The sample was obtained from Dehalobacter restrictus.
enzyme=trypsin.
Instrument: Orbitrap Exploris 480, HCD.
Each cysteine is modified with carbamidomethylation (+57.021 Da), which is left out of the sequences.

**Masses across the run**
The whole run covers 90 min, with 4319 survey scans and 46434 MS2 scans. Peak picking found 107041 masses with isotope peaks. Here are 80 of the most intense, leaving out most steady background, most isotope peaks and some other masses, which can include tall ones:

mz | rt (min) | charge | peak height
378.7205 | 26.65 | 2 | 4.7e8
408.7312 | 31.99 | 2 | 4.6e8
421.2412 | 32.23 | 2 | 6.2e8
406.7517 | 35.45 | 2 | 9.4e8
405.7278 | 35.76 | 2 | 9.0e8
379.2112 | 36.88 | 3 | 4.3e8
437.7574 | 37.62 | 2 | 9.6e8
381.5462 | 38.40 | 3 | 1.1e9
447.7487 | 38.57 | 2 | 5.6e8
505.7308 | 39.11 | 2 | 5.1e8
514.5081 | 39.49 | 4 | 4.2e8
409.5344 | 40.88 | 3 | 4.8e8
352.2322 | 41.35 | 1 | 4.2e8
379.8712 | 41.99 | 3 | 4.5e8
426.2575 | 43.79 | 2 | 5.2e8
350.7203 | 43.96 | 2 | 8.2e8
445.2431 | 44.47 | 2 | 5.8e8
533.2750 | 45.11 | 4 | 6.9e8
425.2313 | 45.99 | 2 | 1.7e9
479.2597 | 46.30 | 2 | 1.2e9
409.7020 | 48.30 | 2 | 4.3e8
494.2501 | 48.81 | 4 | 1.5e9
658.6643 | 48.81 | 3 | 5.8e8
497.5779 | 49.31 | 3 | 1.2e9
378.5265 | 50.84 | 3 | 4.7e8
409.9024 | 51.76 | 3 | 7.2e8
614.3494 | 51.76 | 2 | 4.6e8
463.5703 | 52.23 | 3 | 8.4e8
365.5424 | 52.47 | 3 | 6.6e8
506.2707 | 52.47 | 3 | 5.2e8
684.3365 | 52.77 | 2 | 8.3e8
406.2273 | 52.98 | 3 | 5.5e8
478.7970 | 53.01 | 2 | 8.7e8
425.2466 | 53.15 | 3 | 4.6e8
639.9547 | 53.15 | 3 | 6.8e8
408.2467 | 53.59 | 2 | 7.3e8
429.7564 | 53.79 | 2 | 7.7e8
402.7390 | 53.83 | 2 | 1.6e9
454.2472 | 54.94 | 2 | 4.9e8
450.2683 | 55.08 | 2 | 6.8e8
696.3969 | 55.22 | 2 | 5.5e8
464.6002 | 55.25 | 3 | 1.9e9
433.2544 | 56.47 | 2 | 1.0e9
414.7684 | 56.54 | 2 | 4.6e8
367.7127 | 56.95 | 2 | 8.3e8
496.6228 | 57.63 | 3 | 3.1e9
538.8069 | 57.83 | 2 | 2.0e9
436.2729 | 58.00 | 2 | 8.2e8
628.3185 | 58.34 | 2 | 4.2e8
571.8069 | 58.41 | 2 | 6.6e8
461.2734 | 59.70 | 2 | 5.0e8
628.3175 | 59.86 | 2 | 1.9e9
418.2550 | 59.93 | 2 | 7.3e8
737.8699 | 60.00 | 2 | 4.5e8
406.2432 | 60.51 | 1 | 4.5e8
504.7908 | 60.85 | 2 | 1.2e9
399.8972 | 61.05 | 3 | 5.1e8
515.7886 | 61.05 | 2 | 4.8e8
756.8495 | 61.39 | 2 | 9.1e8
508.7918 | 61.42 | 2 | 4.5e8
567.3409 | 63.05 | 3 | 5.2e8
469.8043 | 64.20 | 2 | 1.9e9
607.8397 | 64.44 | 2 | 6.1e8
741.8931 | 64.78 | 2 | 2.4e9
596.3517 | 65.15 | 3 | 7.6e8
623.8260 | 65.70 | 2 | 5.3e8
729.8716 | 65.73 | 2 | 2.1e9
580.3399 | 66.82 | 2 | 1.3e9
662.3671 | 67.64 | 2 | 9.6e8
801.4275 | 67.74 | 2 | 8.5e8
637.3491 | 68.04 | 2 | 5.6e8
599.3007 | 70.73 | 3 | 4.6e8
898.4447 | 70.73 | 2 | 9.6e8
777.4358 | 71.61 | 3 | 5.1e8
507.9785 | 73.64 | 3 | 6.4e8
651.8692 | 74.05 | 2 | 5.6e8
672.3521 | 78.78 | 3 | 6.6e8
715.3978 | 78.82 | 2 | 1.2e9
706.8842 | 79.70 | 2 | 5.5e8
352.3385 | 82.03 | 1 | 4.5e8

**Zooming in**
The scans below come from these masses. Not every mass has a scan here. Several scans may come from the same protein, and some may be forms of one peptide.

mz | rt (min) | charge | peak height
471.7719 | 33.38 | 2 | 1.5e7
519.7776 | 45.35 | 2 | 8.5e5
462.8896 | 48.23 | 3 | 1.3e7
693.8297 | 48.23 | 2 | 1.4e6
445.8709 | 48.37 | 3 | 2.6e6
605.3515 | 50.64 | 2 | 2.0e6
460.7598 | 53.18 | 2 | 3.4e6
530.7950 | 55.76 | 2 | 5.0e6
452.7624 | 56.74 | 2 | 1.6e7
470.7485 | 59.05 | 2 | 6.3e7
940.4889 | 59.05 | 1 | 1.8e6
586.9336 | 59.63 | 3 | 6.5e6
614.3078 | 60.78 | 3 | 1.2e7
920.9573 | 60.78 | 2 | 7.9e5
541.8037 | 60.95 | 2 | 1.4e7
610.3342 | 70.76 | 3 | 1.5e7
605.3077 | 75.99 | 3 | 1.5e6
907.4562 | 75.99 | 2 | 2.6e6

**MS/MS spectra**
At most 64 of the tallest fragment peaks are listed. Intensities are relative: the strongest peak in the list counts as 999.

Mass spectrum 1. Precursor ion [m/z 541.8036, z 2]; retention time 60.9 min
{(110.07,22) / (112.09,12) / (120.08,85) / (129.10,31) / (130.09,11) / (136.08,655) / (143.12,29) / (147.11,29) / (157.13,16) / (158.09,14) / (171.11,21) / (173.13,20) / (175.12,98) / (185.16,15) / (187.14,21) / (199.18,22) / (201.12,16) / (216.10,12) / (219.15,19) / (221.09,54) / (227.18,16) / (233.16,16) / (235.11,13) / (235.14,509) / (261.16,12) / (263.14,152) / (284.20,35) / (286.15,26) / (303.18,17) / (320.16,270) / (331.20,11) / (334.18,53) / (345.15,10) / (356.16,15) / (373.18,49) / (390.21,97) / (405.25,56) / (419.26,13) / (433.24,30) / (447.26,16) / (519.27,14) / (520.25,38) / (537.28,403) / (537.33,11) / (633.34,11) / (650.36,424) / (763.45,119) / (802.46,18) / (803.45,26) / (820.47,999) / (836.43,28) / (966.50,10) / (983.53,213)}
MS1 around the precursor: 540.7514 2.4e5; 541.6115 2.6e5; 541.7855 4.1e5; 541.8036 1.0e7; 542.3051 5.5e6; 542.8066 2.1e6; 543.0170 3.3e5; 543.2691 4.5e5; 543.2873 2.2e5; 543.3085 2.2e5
Peptide candidates:
#1 VYGLIFSQR (confidence 99%)
From: Adenylosuccinate lyase (GQ588_05365, A0A857DIE7)
Matched peaks:
  112.09 immonium R-NH3
  120.08 immonium F
  136.08 immonium Y
  143.12 GL-CO internal
  158.09 y1-NH3
  171.11 GL internal
  175.12 y1
  199.18 LI-CO internal
  216.10 SQ internal
  221.09 YG internal
  227.18 LI internal
  233.16 IF-CO internal
  235.11 FS internal
  235.14 a2
  261.16 IF internal
  263.14 b2
  284.20 GLI internal
  286.15 y2-NH3
  303.18 y2
  320.16 b3
  334.18 YGL internal
  373.18 y3-NH3
  390.21 y3
  405.25 a4
  433.24 b4
  447.26 YGLI internal
  519.27 y4-H2O
  520.25 y4-NH3
  537.28 y4
  633.34 y5-NH3
  650.36 y5
  763.45 y6
  802.46 y7-H2O
  803.45 y7-NH3
  820.47 y7
  966.50 y8-NH3
  983.53 y8

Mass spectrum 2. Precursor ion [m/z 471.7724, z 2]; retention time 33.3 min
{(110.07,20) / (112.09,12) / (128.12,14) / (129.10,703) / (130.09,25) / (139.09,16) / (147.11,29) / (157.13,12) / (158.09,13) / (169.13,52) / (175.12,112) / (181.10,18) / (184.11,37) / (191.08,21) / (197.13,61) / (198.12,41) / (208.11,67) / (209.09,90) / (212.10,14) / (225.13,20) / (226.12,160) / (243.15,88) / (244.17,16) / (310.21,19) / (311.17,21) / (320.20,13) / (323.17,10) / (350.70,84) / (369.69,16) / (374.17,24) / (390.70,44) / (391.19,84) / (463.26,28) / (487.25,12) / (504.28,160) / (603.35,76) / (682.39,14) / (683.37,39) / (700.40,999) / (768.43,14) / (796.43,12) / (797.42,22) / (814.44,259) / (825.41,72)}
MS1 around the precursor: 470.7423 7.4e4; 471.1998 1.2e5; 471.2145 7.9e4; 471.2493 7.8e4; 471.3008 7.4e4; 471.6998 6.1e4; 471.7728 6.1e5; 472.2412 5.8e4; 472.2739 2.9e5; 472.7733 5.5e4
Peptide candidates:
#1 KNPVISER (confidence 99%)
From: Adenylosuccinate lyase (GQ588_05365, A0A857DIE7)
Matched peaks:
  112.09 immonium R-NH3
  158.09 y1-NH3
  169.13 PV-CO internal
  175.12 y1
  184.11 NP-CO internal
  197.13 PV internal
  212.10 NP internal
  225.13 b2-H2O
  226.12 b2-NH3
  243.15 b2
  310.21 PVI internal
  311.17 NPV internal
  320.20 b6^2+
  323.17 b3-NH3
  350.70 y6^2+
  374.17 y3-NH3
  391.19 y3
  463.26 parent-NH3^2+
  487.25 y4-NH3
  504.28 y4
  603.35 y5
  682.39 y6-H2O
  683.37 y6-NH3
  700.40 y6
  768.43 b7
  796.43 y7-H2O
  797.42 y7-NH3
  814.44 y7

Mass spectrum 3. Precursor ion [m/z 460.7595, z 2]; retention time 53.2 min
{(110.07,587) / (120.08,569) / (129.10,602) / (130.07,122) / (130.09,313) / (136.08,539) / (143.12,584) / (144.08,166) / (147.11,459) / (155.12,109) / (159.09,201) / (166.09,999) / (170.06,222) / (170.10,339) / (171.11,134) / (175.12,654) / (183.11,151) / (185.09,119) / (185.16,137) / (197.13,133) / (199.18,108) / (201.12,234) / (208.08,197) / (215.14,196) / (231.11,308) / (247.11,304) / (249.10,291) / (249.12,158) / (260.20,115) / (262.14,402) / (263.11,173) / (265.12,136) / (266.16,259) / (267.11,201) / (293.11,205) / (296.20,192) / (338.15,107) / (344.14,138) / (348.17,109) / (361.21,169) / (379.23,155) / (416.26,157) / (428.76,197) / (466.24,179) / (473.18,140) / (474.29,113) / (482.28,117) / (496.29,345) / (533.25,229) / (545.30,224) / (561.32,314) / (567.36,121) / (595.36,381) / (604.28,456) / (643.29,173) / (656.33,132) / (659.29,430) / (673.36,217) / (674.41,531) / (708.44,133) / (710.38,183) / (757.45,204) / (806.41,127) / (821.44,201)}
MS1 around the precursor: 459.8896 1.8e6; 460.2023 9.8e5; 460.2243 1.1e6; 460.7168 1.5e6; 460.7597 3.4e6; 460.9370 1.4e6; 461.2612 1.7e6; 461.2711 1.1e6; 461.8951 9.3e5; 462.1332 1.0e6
Peptide candidates:
#1 VM[Oxidation]LSLVDK (confidence 99%)
From: Adenylosuccinate lyase (GQ588_05365, A0A857DIE7)
Matched peaks:
  129.10 y1-H2O
  130.09 y1-NH3
  147.11 y1
  183.11 b2-CH4SO
  247.11 b2
  262.14 y2
  296.20 b3-CH4SO
  361.21 y3
  428.76 parent-CH4SO^2+
  474.29 y4
  561.32 y5
  674.41 y6
  757.45 y7-CH4SO
  821.44 y7

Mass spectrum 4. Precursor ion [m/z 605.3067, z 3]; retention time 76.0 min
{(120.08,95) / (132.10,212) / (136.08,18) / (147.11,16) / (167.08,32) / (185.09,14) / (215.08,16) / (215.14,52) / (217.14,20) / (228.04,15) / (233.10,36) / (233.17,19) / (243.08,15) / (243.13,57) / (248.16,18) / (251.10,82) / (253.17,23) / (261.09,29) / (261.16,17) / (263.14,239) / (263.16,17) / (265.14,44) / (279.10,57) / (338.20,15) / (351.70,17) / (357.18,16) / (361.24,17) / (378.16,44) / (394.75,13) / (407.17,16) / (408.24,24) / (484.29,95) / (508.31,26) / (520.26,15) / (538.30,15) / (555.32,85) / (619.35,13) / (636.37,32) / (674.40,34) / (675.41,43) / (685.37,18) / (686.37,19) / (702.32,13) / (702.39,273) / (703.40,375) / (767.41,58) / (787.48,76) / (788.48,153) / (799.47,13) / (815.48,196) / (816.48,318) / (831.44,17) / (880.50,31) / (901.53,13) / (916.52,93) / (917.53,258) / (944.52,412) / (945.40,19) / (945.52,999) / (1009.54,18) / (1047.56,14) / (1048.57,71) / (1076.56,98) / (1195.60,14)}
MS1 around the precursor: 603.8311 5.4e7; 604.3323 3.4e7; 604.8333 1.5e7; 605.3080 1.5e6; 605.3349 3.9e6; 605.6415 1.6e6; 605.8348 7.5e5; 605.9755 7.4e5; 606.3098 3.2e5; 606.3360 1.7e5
Peptide candidates:
#1 DYVLQDAEIMQFLTK (confidence 90%)
From: Adenylosuccinate lyase (GQ588_05365, A0A857DIE7)
Matched peaks:
  120.08 immonium F
  136.08 immonium Y
  147.11 y1
  248.16 y2
  251.10 a2
  279.10 b2
  361.24 y3
  378.16 b3
  508.31 y4
  619.35 y5-NH3
  636.37 y5
  767.41 y6
  880.50 y7
  1009.54 y8
  1195.60 y10
Likely co-fragmented peptide: LRVDAFLEML (2+, m/z 603.83): y1 132.10, y2 263.14, b4 484.29, b5 555.32, b6 702.39, b7 815.48, b8 944.52

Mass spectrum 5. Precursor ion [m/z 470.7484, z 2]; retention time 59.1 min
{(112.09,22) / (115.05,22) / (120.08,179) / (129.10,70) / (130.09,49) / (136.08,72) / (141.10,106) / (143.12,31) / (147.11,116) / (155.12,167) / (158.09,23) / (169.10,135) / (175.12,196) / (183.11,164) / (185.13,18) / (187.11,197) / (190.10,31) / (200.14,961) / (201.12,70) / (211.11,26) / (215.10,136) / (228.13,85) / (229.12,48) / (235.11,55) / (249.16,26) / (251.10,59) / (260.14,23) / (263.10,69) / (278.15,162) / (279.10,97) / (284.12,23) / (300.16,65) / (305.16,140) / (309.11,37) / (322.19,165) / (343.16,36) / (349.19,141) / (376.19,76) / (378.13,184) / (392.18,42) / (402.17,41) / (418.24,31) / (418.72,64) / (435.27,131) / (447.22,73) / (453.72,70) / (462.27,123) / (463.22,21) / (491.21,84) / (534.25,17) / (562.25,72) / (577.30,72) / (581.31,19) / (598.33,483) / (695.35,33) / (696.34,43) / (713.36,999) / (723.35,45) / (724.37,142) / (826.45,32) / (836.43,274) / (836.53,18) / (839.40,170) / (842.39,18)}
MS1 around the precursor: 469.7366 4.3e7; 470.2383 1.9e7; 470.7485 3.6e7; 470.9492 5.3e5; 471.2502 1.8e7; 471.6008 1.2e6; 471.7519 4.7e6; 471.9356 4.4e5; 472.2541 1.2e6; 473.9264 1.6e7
Peptide candidates:
#1 NIDYIFR (confidence 99%)
From: Adenylosuccinate lyase (GQ588_05365, A0A857DIE7)
Matched peaks:
  112.09 immonium R-NH3
  120.08 immonium F
  136.08 immonium Y
  158.09 y1-NH3
  175.12 y1
  200.14 a2
  201.12 ID-CO internal
  211.11 b2-NH3
  228.13 b2
  229.12 ID internal
  251.10 DY-CO internal
  279.10 DY internal
  305.16 y2-NH3
  322.19 y2
  343.16 b3
  392.18 IDY internal
  418.24 y3-NH3
  435.27 y3
  581.31 y4-NH3
  598.33 y4
  695.35 y5-H2O
  696.34 y5-NH3
  713.36 y5
  826.45 y6

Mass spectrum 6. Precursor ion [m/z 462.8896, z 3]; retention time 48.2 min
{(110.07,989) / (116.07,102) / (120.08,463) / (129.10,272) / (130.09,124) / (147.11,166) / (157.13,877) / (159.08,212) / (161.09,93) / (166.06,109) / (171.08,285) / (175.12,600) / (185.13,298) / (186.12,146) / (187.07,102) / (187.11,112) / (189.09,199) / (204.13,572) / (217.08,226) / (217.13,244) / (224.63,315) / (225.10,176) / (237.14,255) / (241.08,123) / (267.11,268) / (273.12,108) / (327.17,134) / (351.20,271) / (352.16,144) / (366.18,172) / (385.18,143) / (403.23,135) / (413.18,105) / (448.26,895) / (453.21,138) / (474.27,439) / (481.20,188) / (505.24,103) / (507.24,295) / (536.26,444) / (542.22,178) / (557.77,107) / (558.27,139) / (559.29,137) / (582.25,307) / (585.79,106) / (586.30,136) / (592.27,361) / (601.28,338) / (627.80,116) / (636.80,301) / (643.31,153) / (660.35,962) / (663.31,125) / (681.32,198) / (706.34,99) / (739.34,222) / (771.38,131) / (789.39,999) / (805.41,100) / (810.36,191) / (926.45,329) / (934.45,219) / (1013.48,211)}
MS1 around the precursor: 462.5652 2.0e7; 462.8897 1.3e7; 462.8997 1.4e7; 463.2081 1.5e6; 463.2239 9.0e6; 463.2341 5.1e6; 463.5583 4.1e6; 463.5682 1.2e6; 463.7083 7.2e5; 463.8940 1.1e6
Peptide candidates:
#1 TDVHEVEEPFGK (confidence 99%)
From: Adenylosuccinate lyase (GQ588_05365, A0A857DIE7)
Matched peaks:
  110.07 immonium H
  120.08 immonium F
  129.10 y1-H2O
  130.09 y1-NH3
  147.11 y1
  186.12 y2-H2O
  187.11 y2-NH3
  189.09 a2
  204.13 y2
  217.08 b2
  224.63 y4^2+
  237.14 VH internal
  267.11 HE internal
  351.20 y3
  352.16 DVH internal
  366.18 VHE internal
  448.26 y4
  453.21 b4
  481.20 DVHE internal
  536.26 y9^2+
  559.29 y5-H2O
  582.25 b5
  585.79 y10^2+
  586.30 y10^2+ isotope
  592.27 b10^2+
  643.31 y11^2+
  663.31 b6-H2O
  681.32 b6
  706.34 y6
  805.41 y7
  810.36 b7
  934.45 y8
Likely co-fragmented peptide: LASTSHEWALDR (3+, m/z 462.57): y1 175.12, b2 185.13, y3 403.23, y4 474.27, y5 660.35, y6 789.39, y7 926.45, y8 1013.48

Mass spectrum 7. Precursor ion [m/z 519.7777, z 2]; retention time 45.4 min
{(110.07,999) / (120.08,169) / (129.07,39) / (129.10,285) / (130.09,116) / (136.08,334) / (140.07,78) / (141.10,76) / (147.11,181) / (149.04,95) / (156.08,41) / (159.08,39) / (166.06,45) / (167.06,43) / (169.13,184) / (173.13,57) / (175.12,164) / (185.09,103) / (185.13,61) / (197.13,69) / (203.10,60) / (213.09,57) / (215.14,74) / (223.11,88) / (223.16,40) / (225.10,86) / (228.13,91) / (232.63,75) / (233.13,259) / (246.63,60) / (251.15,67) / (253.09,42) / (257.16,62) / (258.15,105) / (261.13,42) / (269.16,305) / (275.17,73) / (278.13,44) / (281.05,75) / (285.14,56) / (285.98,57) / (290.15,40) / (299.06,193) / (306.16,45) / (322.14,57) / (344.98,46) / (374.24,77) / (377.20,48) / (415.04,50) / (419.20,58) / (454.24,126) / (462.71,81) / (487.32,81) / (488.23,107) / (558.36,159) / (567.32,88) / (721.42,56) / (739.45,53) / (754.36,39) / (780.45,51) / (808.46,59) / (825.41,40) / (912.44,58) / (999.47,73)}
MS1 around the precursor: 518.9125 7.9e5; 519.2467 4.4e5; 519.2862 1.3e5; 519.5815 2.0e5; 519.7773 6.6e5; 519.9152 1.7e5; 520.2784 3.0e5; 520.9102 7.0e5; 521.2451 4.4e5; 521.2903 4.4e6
Peptide candidates:
#1 ETSYALVQK (confidence 99%)
From: Adenylosuccinate lyase (GQ588_05365, A0A857DIE7)
Matched peaks:
  129.10 y1-H2O
  130.09 y1-NH3
  136.08 immonium Y
  147.11 y1
  203.10 a2
  213.09 b2-H2O
  257.16 y2-H2O
  258.15 y2-NH3
  275.17 y2
  322.14 SYA internal
  374.24 y3
  487.32 y4
  558.36 y5
  721.42 y6
  808.46 y7

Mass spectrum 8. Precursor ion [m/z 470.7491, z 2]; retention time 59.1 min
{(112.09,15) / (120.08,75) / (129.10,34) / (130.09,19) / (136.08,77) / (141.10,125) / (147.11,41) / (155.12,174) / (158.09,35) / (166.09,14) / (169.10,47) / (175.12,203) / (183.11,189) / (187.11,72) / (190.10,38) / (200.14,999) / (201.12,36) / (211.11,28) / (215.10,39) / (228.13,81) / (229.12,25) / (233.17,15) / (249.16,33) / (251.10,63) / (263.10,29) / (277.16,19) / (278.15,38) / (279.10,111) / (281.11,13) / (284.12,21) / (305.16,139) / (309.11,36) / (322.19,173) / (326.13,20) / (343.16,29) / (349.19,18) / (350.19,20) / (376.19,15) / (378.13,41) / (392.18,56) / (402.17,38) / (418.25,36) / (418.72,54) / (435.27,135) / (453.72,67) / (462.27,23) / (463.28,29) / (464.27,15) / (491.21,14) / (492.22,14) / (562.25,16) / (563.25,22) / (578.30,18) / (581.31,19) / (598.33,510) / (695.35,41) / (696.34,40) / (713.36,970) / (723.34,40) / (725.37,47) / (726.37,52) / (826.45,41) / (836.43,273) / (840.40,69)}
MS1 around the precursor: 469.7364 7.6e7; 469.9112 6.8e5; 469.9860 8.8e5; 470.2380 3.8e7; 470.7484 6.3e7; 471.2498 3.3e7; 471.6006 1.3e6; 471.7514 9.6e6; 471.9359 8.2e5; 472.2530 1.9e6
The same precursor as scan 5 and at about the same time. Shared peaks include scan 5's b2, b3, y1, y2, y3, y4, y5 and y6.
Peptide candidates:
#1 NIDYIFR (confidence 99%)
From: Adenylosuccinate lyase (GQ588_05365, A0A857DIE7)
Matched peaks:
  112.09 immonium R-NH3
  120.08 immonium F
  136.08 immonium Y
  158.09 y1-NH3
  175.12 y1
  200.14 a2
  201.12 ID-CO internal
  211.11 b2-NH3
  228.13 b2
  229.12 ID internal
  249.16 YI-CO internal
  251.10 DY-CO internal
  277.16 YI internal
  279.10 DY internal
  305.16 y2-NH3
  322.19 y2
  326.13 b3-NH3
  343.16 b3
  392.18 IDY internal
  418.25 y3-NH3
  435.27 y3
  581.31 y4-NH3
  598.33 y4
  695.35 y5-H2O
  696.34 y5-NH3
  713.36 y5
  826.45 y6

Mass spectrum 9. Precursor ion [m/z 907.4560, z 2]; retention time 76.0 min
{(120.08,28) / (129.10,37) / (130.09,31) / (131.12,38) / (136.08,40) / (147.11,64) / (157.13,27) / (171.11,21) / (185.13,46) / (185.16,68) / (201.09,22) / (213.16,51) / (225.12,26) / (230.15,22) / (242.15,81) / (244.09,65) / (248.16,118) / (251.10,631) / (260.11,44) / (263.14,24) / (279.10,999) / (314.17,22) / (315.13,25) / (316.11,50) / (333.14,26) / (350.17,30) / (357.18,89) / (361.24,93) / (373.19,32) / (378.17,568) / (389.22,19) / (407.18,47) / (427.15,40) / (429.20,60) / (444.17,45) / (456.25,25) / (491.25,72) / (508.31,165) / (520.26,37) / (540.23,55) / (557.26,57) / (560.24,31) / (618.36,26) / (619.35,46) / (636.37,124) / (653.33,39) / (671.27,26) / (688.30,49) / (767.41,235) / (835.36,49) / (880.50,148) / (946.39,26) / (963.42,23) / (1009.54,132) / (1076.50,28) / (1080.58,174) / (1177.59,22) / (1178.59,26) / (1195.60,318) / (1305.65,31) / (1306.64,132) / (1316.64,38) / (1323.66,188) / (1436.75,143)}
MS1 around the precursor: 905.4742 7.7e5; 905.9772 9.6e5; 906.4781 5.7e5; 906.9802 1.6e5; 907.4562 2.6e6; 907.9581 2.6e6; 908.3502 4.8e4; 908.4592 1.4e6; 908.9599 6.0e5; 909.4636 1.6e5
Same neutral mass as scan 4, in a different charge state and at about the same time. The peaks in common include that scan's y2, y3, y4, y5, y6, y7, y8 and y10.
Peptide candidates:
#1 DYVLQDAEIMQFLTK (confidence 99%)
From: Adenylosuccinate lyase (GQ588_05365, A0A857DIE7)
Matched peaks:
  120.08 immonium F
  129.10 y1-H2O
  130.09 y1-NH3
  136.08 immonium Y
  147.11 y1
  185.16 VL-CO internal
  201.09 AE internal
  213.16 VL internal
  230.15 y2-H2O
  242.15 LQ internal
  244.09 QD internal
  248.16 y2
  251.10 a2
  260.11 MQ internal
  263.14 YV internal
  279.10 b2
  314.17 AEI internal
  315.13 QDA internal
  316.11 DAE internal
  350.17 a3
  357.18 LQD internal
  361.24 y3
  373.19 IMQ internal
  378.17 b3
  389.22 QFL internal
  407.18 MQF internal
  429.20 DAEI internal
  444.17 QDAE internal
  456.25 VLQD internal
  491.25 b4
  508.31 y4
  520.26 IMQF internal
  618.36 y5-H2O
  619.35 y5-NH3
  636.37 y5
  653.33 y11-H2O^2+
  767.41 y6
  880.50 y7
  1009.54 y8
  1080.58 y9
  1177.59 y10-H2O
  1178.59 y10-NH3
  1195.60 y10
  1305.65 y11-H2O
  1306.64 y11-NH3
  1323.66 y11
  1436.75 y12

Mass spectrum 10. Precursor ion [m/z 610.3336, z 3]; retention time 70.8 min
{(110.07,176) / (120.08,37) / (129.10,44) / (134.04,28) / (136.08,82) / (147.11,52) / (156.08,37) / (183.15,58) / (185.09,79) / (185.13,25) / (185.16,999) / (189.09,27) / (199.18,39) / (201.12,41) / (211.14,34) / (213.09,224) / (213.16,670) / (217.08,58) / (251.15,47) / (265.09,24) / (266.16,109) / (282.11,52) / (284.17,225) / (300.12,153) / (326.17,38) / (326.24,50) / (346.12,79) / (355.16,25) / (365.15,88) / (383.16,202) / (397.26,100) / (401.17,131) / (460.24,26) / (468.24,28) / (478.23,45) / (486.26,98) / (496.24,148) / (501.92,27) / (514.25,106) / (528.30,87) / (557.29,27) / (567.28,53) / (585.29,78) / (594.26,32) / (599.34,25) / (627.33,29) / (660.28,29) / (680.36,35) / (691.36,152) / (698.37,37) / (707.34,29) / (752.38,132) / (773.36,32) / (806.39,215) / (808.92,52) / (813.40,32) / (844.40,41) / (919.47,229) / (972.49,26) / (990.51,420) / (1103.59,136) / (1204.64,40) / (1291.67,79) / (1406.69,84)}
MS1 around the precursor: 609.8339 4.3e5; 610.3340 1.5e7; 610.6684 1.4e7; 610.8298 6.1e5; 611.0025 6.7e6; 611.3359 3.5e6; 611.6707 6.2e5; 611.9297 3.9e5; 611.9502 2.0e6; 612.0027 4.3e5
Peptide candidates:
#1 VILPDSTIALDYMLHK (confidence 99%)
From: Adenylosuccinate lyase (GQ588_05365, A0A857DIE7)
Matched peaks:
  110.07 immonium H
  129.10 y1-H2O
  136.08 immonium Y
  147.11 y1
  183.15 LP-CO internal
  185.09 PD-CO internal
  185.13 IA internal
  185.16 a2
  189.09 ST internal
  211.14 LP internal
  213.09 PD internal
  213.16 b2
  251.15 LH internal
  266.16 y2-H2O
  282.11 PDS-H2O internal
  284.17 y2
  300.12 PDS internal
  326.17 LPD internal
  326.24 b3
  397.26 y3
  401.17 PDST internal
  460.24 y7^2+
  501.92 y13^3+
  514.25 PDSTI internal
  528.30 y4
  585.29 PDSTIA internal
  691.36 y5
  752.38 y13^2+
  806.39 y6
  808.92 y14^2+
  919.47 y7
  972.49 y8-H2O
  990.51 y8
  1103.59 y9
  1204.64 y10
  1291.67 y11
  1406.69 y12

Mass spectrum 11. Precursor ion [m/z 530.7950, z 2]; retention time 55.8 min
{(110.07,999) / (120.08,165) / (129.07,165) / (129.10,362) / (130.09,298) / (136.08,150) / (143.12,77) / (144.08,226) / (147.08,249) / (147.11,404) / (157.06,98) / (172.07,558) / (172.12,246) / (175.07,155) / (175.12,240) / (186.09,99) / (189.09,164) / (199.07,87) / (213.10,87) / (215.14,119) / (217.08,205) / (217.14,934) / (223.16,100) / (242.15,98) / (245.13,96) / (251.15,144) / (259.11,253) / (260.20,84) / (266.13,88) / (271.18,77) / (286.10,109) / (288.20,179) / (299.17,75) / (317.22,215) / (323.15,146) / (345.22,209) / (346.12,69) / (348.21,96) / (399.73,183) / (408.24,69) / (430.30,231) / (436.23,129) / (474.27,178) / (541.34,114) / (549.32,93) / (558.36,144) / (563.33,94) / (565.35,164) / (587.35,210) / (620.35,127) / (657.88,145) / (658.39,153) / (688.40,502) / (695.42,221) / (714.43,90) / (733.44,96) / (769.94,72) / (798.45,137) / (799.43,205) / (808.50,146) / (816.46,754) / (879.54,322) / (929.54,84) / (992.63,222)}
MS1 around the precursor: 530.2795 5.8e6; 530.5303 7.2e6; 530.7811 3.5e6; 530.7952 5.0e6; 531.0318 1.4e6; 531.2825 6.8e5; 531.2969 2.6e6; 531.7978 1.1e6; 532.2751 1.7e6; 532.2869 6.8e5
Peptide candidates:
#1 MIQTLEGLR (confidence 99%)
From: Adenylosuccinate lyase (GQ588_05365, A0A857DIE7)
Matched peaks:
  175.12 y1
  217.14 a2
  245.13 b2
  271.18 y2-NH3
  288.20 y2
  345.22 y3
  399.73 y7-H2O^2+
  474.27 y4
  587.35 y5
  688.40 y6
  798.45 y7-H2O
  799.43 y7-NH3
  816.46 y7
  929.54 y8

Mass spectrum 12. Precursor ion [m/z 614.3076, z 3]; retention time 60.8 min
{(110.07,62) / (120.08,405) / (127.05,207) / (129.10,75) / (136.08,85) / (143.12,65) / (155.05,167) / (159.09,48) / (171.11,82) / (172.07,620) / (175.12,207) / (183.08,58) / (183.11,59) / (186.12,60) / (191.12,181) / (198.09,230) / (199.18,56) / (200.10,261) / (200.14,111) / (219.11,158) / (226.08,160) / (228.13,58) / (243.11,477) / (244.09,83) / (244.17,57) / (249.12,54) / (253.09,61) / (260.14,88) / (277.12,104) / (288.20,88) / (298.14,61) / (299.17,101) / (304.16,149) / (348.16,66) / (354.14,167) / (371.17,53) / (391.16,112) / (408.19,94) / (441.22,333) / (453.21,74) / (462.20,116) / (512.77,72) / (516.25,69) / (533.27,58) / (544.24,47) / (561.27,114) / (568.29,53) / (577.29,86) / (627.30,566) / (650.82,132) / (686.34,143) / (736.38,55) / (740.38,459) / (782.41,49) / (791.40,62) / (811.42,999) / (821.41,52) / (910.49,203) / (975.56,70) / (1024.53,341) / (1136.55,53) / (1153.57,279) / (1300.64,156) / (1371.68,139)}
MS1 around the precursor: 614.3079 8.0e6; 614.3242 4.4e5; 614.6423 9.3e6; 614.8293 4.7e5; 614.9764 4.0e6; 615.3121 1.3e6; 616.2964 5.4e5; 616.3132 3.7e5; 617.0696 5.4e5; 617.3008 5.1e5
Peptide candidates:
#1 GNAQVAFENVALWHER (confidence 99%)
From: Adenylosuccinate lyase (GQ588_05365, A0A857DIE7)
Matched peaks:
  110.07 immonium H
  120.08 immonium F
  143.12 VA-CO internal
  155.05 b2-NH3
  159.09 immonium W
  171.11 VA internal
  172.07 b2
  175.12 y1
  191.12 AF-CO internal
  200.10 AQ internal
  200.14 QV-CO internal
  219.11 AF internal
  226.08 b3-NH3
  228.13 QV internal
  243.11 b3
  244.09 EN internal
  249.12 FE-CO internal
  277.12 FE internal
  299.17 AQV internal
  304.16 y2
  348.16 AFE internal
  354.14 b4-NH3
  371.17 b4
  391.16 FEN internal
  441.22 y3
  453.21 b5-NH3
  462.20 AFEN internal
  512.77 y8^2+
  568.29 y9-H2O^2+
  577.29 y9^2+
  627.30 y4
  650.82 y10^2+
  686.34 y11^2+
  740.38 y5
  791.40 y13-NH3^2+
  811.42 y6
  910.49 y7
  1024.53 y8
  1136.55 y9-NH3
  1153.57 y9
  1300.64 y10
  1371.68 y11

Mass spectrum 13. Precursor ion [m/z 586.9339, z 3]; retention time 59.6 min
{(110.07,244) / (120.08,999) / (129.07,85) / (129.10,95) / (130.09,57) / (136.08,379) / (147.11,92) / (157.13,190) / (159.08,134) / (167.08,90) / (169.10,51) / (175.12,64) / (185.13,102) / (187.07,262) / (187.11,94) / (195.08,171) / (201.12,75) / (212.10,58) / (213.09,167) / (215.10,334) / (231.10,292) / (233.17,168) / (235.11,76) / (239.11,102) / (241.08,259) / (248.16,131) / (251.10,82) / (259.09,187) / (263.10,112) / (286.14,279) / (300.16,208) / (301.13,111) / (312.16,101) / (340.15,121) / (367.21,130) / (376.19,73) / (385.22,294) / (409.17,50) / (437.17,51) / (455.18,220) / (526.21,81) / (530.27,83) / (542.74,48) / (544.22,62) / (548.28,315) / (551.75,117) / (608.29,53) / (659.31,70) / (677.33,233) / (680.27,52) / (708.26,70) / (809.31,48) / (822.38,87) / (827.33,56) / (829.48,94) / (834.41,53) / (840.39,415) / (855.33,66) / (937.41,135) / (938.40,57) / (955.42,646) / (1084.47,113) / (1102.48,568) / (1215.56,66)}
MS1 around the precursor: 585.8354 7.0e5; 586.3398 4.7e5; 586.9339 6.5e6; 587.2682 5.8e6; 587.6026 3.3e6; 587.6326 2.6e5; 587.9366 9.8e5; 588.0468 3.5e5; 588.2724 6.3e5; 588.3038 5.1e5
Peptide candidates: not identified

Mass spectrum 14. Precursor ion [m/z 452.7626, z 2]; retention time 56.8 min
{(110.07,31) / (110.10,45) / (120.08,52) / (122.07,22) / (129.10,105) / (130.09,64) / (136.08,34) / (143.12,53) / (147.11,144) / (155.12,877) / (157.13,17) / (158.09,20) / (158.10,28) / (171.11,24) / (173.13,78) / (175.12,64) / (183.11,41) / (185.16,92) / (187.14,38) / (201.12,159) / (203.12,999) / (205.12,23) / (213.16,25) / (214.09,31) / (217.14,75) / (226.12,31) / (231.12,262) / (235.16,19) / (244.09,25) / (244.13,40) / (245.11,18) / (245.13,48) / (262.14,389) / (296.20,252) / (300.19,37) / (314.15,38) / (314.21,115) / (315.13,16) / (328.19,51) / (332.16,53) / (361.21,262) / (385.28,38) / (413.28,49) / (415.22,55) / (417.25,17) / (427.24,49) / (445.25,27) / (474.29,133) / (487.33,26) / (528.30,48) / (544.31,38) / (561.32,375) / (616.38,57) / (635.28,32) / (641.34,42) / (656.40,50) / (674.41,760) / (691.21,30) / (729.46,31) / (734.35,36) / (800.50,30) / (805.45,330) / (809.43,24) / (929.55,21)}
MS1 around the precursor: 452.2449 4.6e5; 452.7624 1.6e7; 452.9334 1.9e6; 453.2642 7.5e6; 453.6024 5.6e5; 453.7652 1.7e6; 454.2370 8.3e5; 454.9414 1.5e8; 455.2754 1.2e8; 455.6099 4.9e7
Compared with scan 3, the neutral mass is about 15.99 Da lighter. Shared peaks include scan 3's y1, y2, y3, y4, y5 and y6. Shifted by that mass: scan 3's b2 to 231.12, y7 to 805.45.
Peptide candidates:
#1 VMLSLVDK (confidence 99%)
From: Adenylosuccinate lyase (GQ588_05365, A0A857DIE7)
Matched peaks:
  129.10 y1-H2O
  130.09 y1-NH3
  147.11 y1
  185.16 LV-CO internal
  203.12 a2
  213.16 LV internal
  217.14 ML-CO internal
  231.12 b2
  244.13 y2-H2O
  245.11 y2-NH3
  245.13 ML internal
  262.14 y2
  300.19 SLV internal
  314.15 MLS-H2O internal
  328.19 LVD internal
  332.16 MLS internal
  361.21 y3
  413.28 LSLV internal
  415.22 SLVD internal
  445.25 MLSL internal
  474.29 y4
  544.31 b5
  561.32 y5
  656.40 y6-H2O
  674.41 y6
  805.45 y7
Likely co-fragmented peptide: VTLNEAIEIAKR (3+, m/z 452.93): y1 175.12, b2 201.12, b3 314.21, y4 487.33, y5 616.38, y6 729.46, y7 800.50, y8 929.55

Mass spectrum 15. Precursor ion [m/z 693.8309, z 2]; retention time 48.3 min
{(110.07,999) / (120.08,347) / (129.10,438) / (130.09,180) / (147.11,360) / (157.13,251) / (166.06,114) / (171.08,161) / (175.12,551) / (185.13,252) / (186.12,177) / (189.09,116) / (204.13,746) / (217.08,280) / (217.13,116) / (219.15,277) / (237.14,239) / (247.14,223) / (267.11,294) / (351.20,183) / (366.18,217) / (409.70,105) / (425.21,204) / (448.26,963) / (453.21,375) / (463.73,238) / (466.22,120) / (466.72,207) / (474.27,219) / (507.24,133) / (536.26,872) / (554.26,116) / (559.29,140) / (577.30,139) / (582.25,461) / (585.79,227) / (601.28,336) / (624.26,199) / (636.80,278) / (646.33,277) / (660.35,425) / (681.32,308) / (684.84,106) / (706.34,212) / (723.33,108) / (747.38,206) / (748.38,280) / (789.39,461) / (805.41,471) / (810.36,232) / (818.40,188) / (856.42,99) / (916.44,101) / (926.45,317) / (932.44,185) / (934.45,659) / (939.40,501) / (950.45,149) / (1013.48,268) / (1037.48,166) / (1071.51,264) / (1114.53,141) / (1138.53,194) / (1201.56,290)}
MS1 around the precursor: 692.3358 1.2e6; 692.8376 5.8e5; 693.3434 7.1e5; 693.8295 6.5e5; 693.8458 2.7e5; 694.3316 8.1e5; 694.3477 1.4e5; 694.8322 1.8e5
The same neutral mass as scan 6, at another charge and at about the same time. Recurring here: scan 6's y2, y3, y4, y6, y7, y8, y9^2+ and y10^2+.
Peptide candidates:
#1 TDVHEVEEPFGK (confidence 99%)
From: Adenylosuccinate lyase (GQ588_05365, A0A857DIE7)
Matched peaks:
  110.07 immonium H
  120.08 immonium F
  129.10 y1-H2O
  130.09 y1-NH3
  147.11 y1
  186.12 y2-H2O
  189.09 a2
  204.13 y2
  217.08 b2
  237.14 VH internal
  267.11 HE internal
  351.20 y3
  366.18 VHE internal
  425.21 a4
  448.26 y4
  453.21 b4
  536.26 y9^2+
  554.26 a5
  559.29 y5-H2O
  577.30 y5
  582.25 b5
  585.79 y10^2+
  681.32 b6
  706.34 y6
  805.41 y7
  810.36 b7
  916.44 y8-H2O
  934.45 y8
  939.40 b8
  1071.51 y9

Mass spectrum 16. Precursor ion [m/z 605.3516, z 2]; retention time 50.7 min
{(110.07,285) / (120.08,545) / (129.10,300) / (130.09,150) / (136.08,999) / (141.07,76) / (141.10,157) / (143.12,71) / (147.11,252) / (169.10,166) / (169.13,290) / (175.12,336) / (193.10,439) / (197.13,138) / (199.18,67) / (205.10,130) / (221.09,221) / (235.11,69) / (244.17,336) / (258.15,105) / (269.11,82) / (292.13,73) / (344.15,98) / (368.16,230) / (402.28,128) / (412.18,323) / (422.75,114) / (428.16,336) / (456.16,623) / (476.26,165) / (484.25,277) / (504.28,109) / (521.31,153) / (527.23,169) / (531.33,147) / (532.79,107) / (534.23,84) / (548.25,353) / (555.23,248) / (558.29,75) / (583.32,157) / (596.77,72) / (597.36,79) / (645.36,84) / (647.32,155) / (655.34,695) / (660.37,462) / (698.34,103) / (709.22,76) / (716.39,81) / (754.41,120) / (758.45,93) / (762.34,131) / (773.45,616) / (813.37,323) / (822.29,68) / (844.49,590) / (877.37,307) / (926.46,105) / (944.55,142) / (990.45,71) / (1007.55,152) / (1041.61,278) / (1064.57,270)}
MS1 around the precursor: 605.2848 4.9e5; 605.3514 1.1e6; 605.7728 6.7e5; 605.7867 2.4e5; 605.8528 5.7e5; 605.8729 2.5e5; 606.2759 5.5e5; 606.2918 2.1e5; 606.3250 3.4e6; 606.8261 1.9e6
Peptide candidates:
#1 PAPVSTQIIQR (confidence 60%)
#2 anything else (confidence 40%)
From: Adenylosuccinate lyase (GQ588_05365, A0A857DIE7), if the peptide is right
Matched peaks:
  141.10 a2
  169.10 b2
  175.12 y1
  521.31 y9^2+
  758.45 y6
  944.55 y8
  1041.61 y9

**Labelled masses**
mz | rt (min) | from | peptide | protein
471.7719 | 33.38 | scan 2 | KNPVISER | Adenylosuccinate lyase (A0A857DIE7)
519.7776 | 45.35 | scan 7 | ETSYALVQK | Adenylosuccinate lyase (A0A857DIE7)
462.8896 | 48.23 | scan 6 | TDVHEVEEPFGK | Adenylosuccinate lyase (A0A857DIE7)
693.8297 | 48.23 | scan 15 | TDVHEVEEPFGK | Adenylosuccinate lyase (A0A857DIE7)
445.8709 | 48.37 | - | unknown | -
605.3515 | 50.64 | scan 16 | PAPVSTQIIQR (uncertain) | Adenylosuccinate lyase (A0A857DIE7), if the peptide is right
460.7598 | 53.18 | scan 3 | VM[Oxidation]LSLVDK | Adenylosuccinate lyase (A0A857DIE7)
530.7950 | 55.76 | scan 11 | MIQTLEGLR | Adenylosuccinate lyase (A0A857DIE7)
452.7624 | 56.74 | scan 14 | VMLSLVDK | Adenylosuccinate lyase (A0A857DIE7)
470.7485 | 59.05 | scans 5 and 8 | NIDYIFR | Adenylosuccinate lyase (A0A857DIE7)
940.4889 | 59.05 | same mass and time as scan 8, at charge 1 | NIDYIFR | Adenylosuccinate lyase (A0A857DIE7)
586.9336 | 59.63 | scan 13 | unknown | -
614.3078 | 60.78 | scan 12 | GNAQVAFENVALWHER | Adenylosuccinate lyase (A0A857DIE7)
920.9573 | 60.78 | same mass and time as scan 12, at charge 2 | GNAQVAFENVALWHER | Adenylosuccinate lyase (A0A857DIE7)
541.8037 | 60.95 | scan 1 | VYGLIFSQR | Adenylosuccinate lyase (A0A857DIE7)
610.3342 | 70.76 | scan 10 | VILPDSTIALDYMLHK | Adenylosuccinate lyase (A0A857DIE7)
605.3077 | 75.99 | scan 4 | DYVLQDAEIMQFLTK | Adenylosuccinate lyase (A0A857DIE7)
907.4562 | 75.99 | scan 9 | DYVLQDAEIMQFLTK | Adenylosuccinate lyase (A0A857DIE7)

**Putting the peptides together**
- Scans 1, 2, 3, 4, 5, 6, 7, 8, 9, 10, 11, 12, 14 and 15: 10 peptides of Adenylosuccinate lyase (GQ588_05365, A0A857DIE7). These scans cover residues 246-257, 269-276, 286-301, 311-335, 348-364, 369-377, 391-405 and 420-426 of its 432 residues. Scan 16 may belong here too.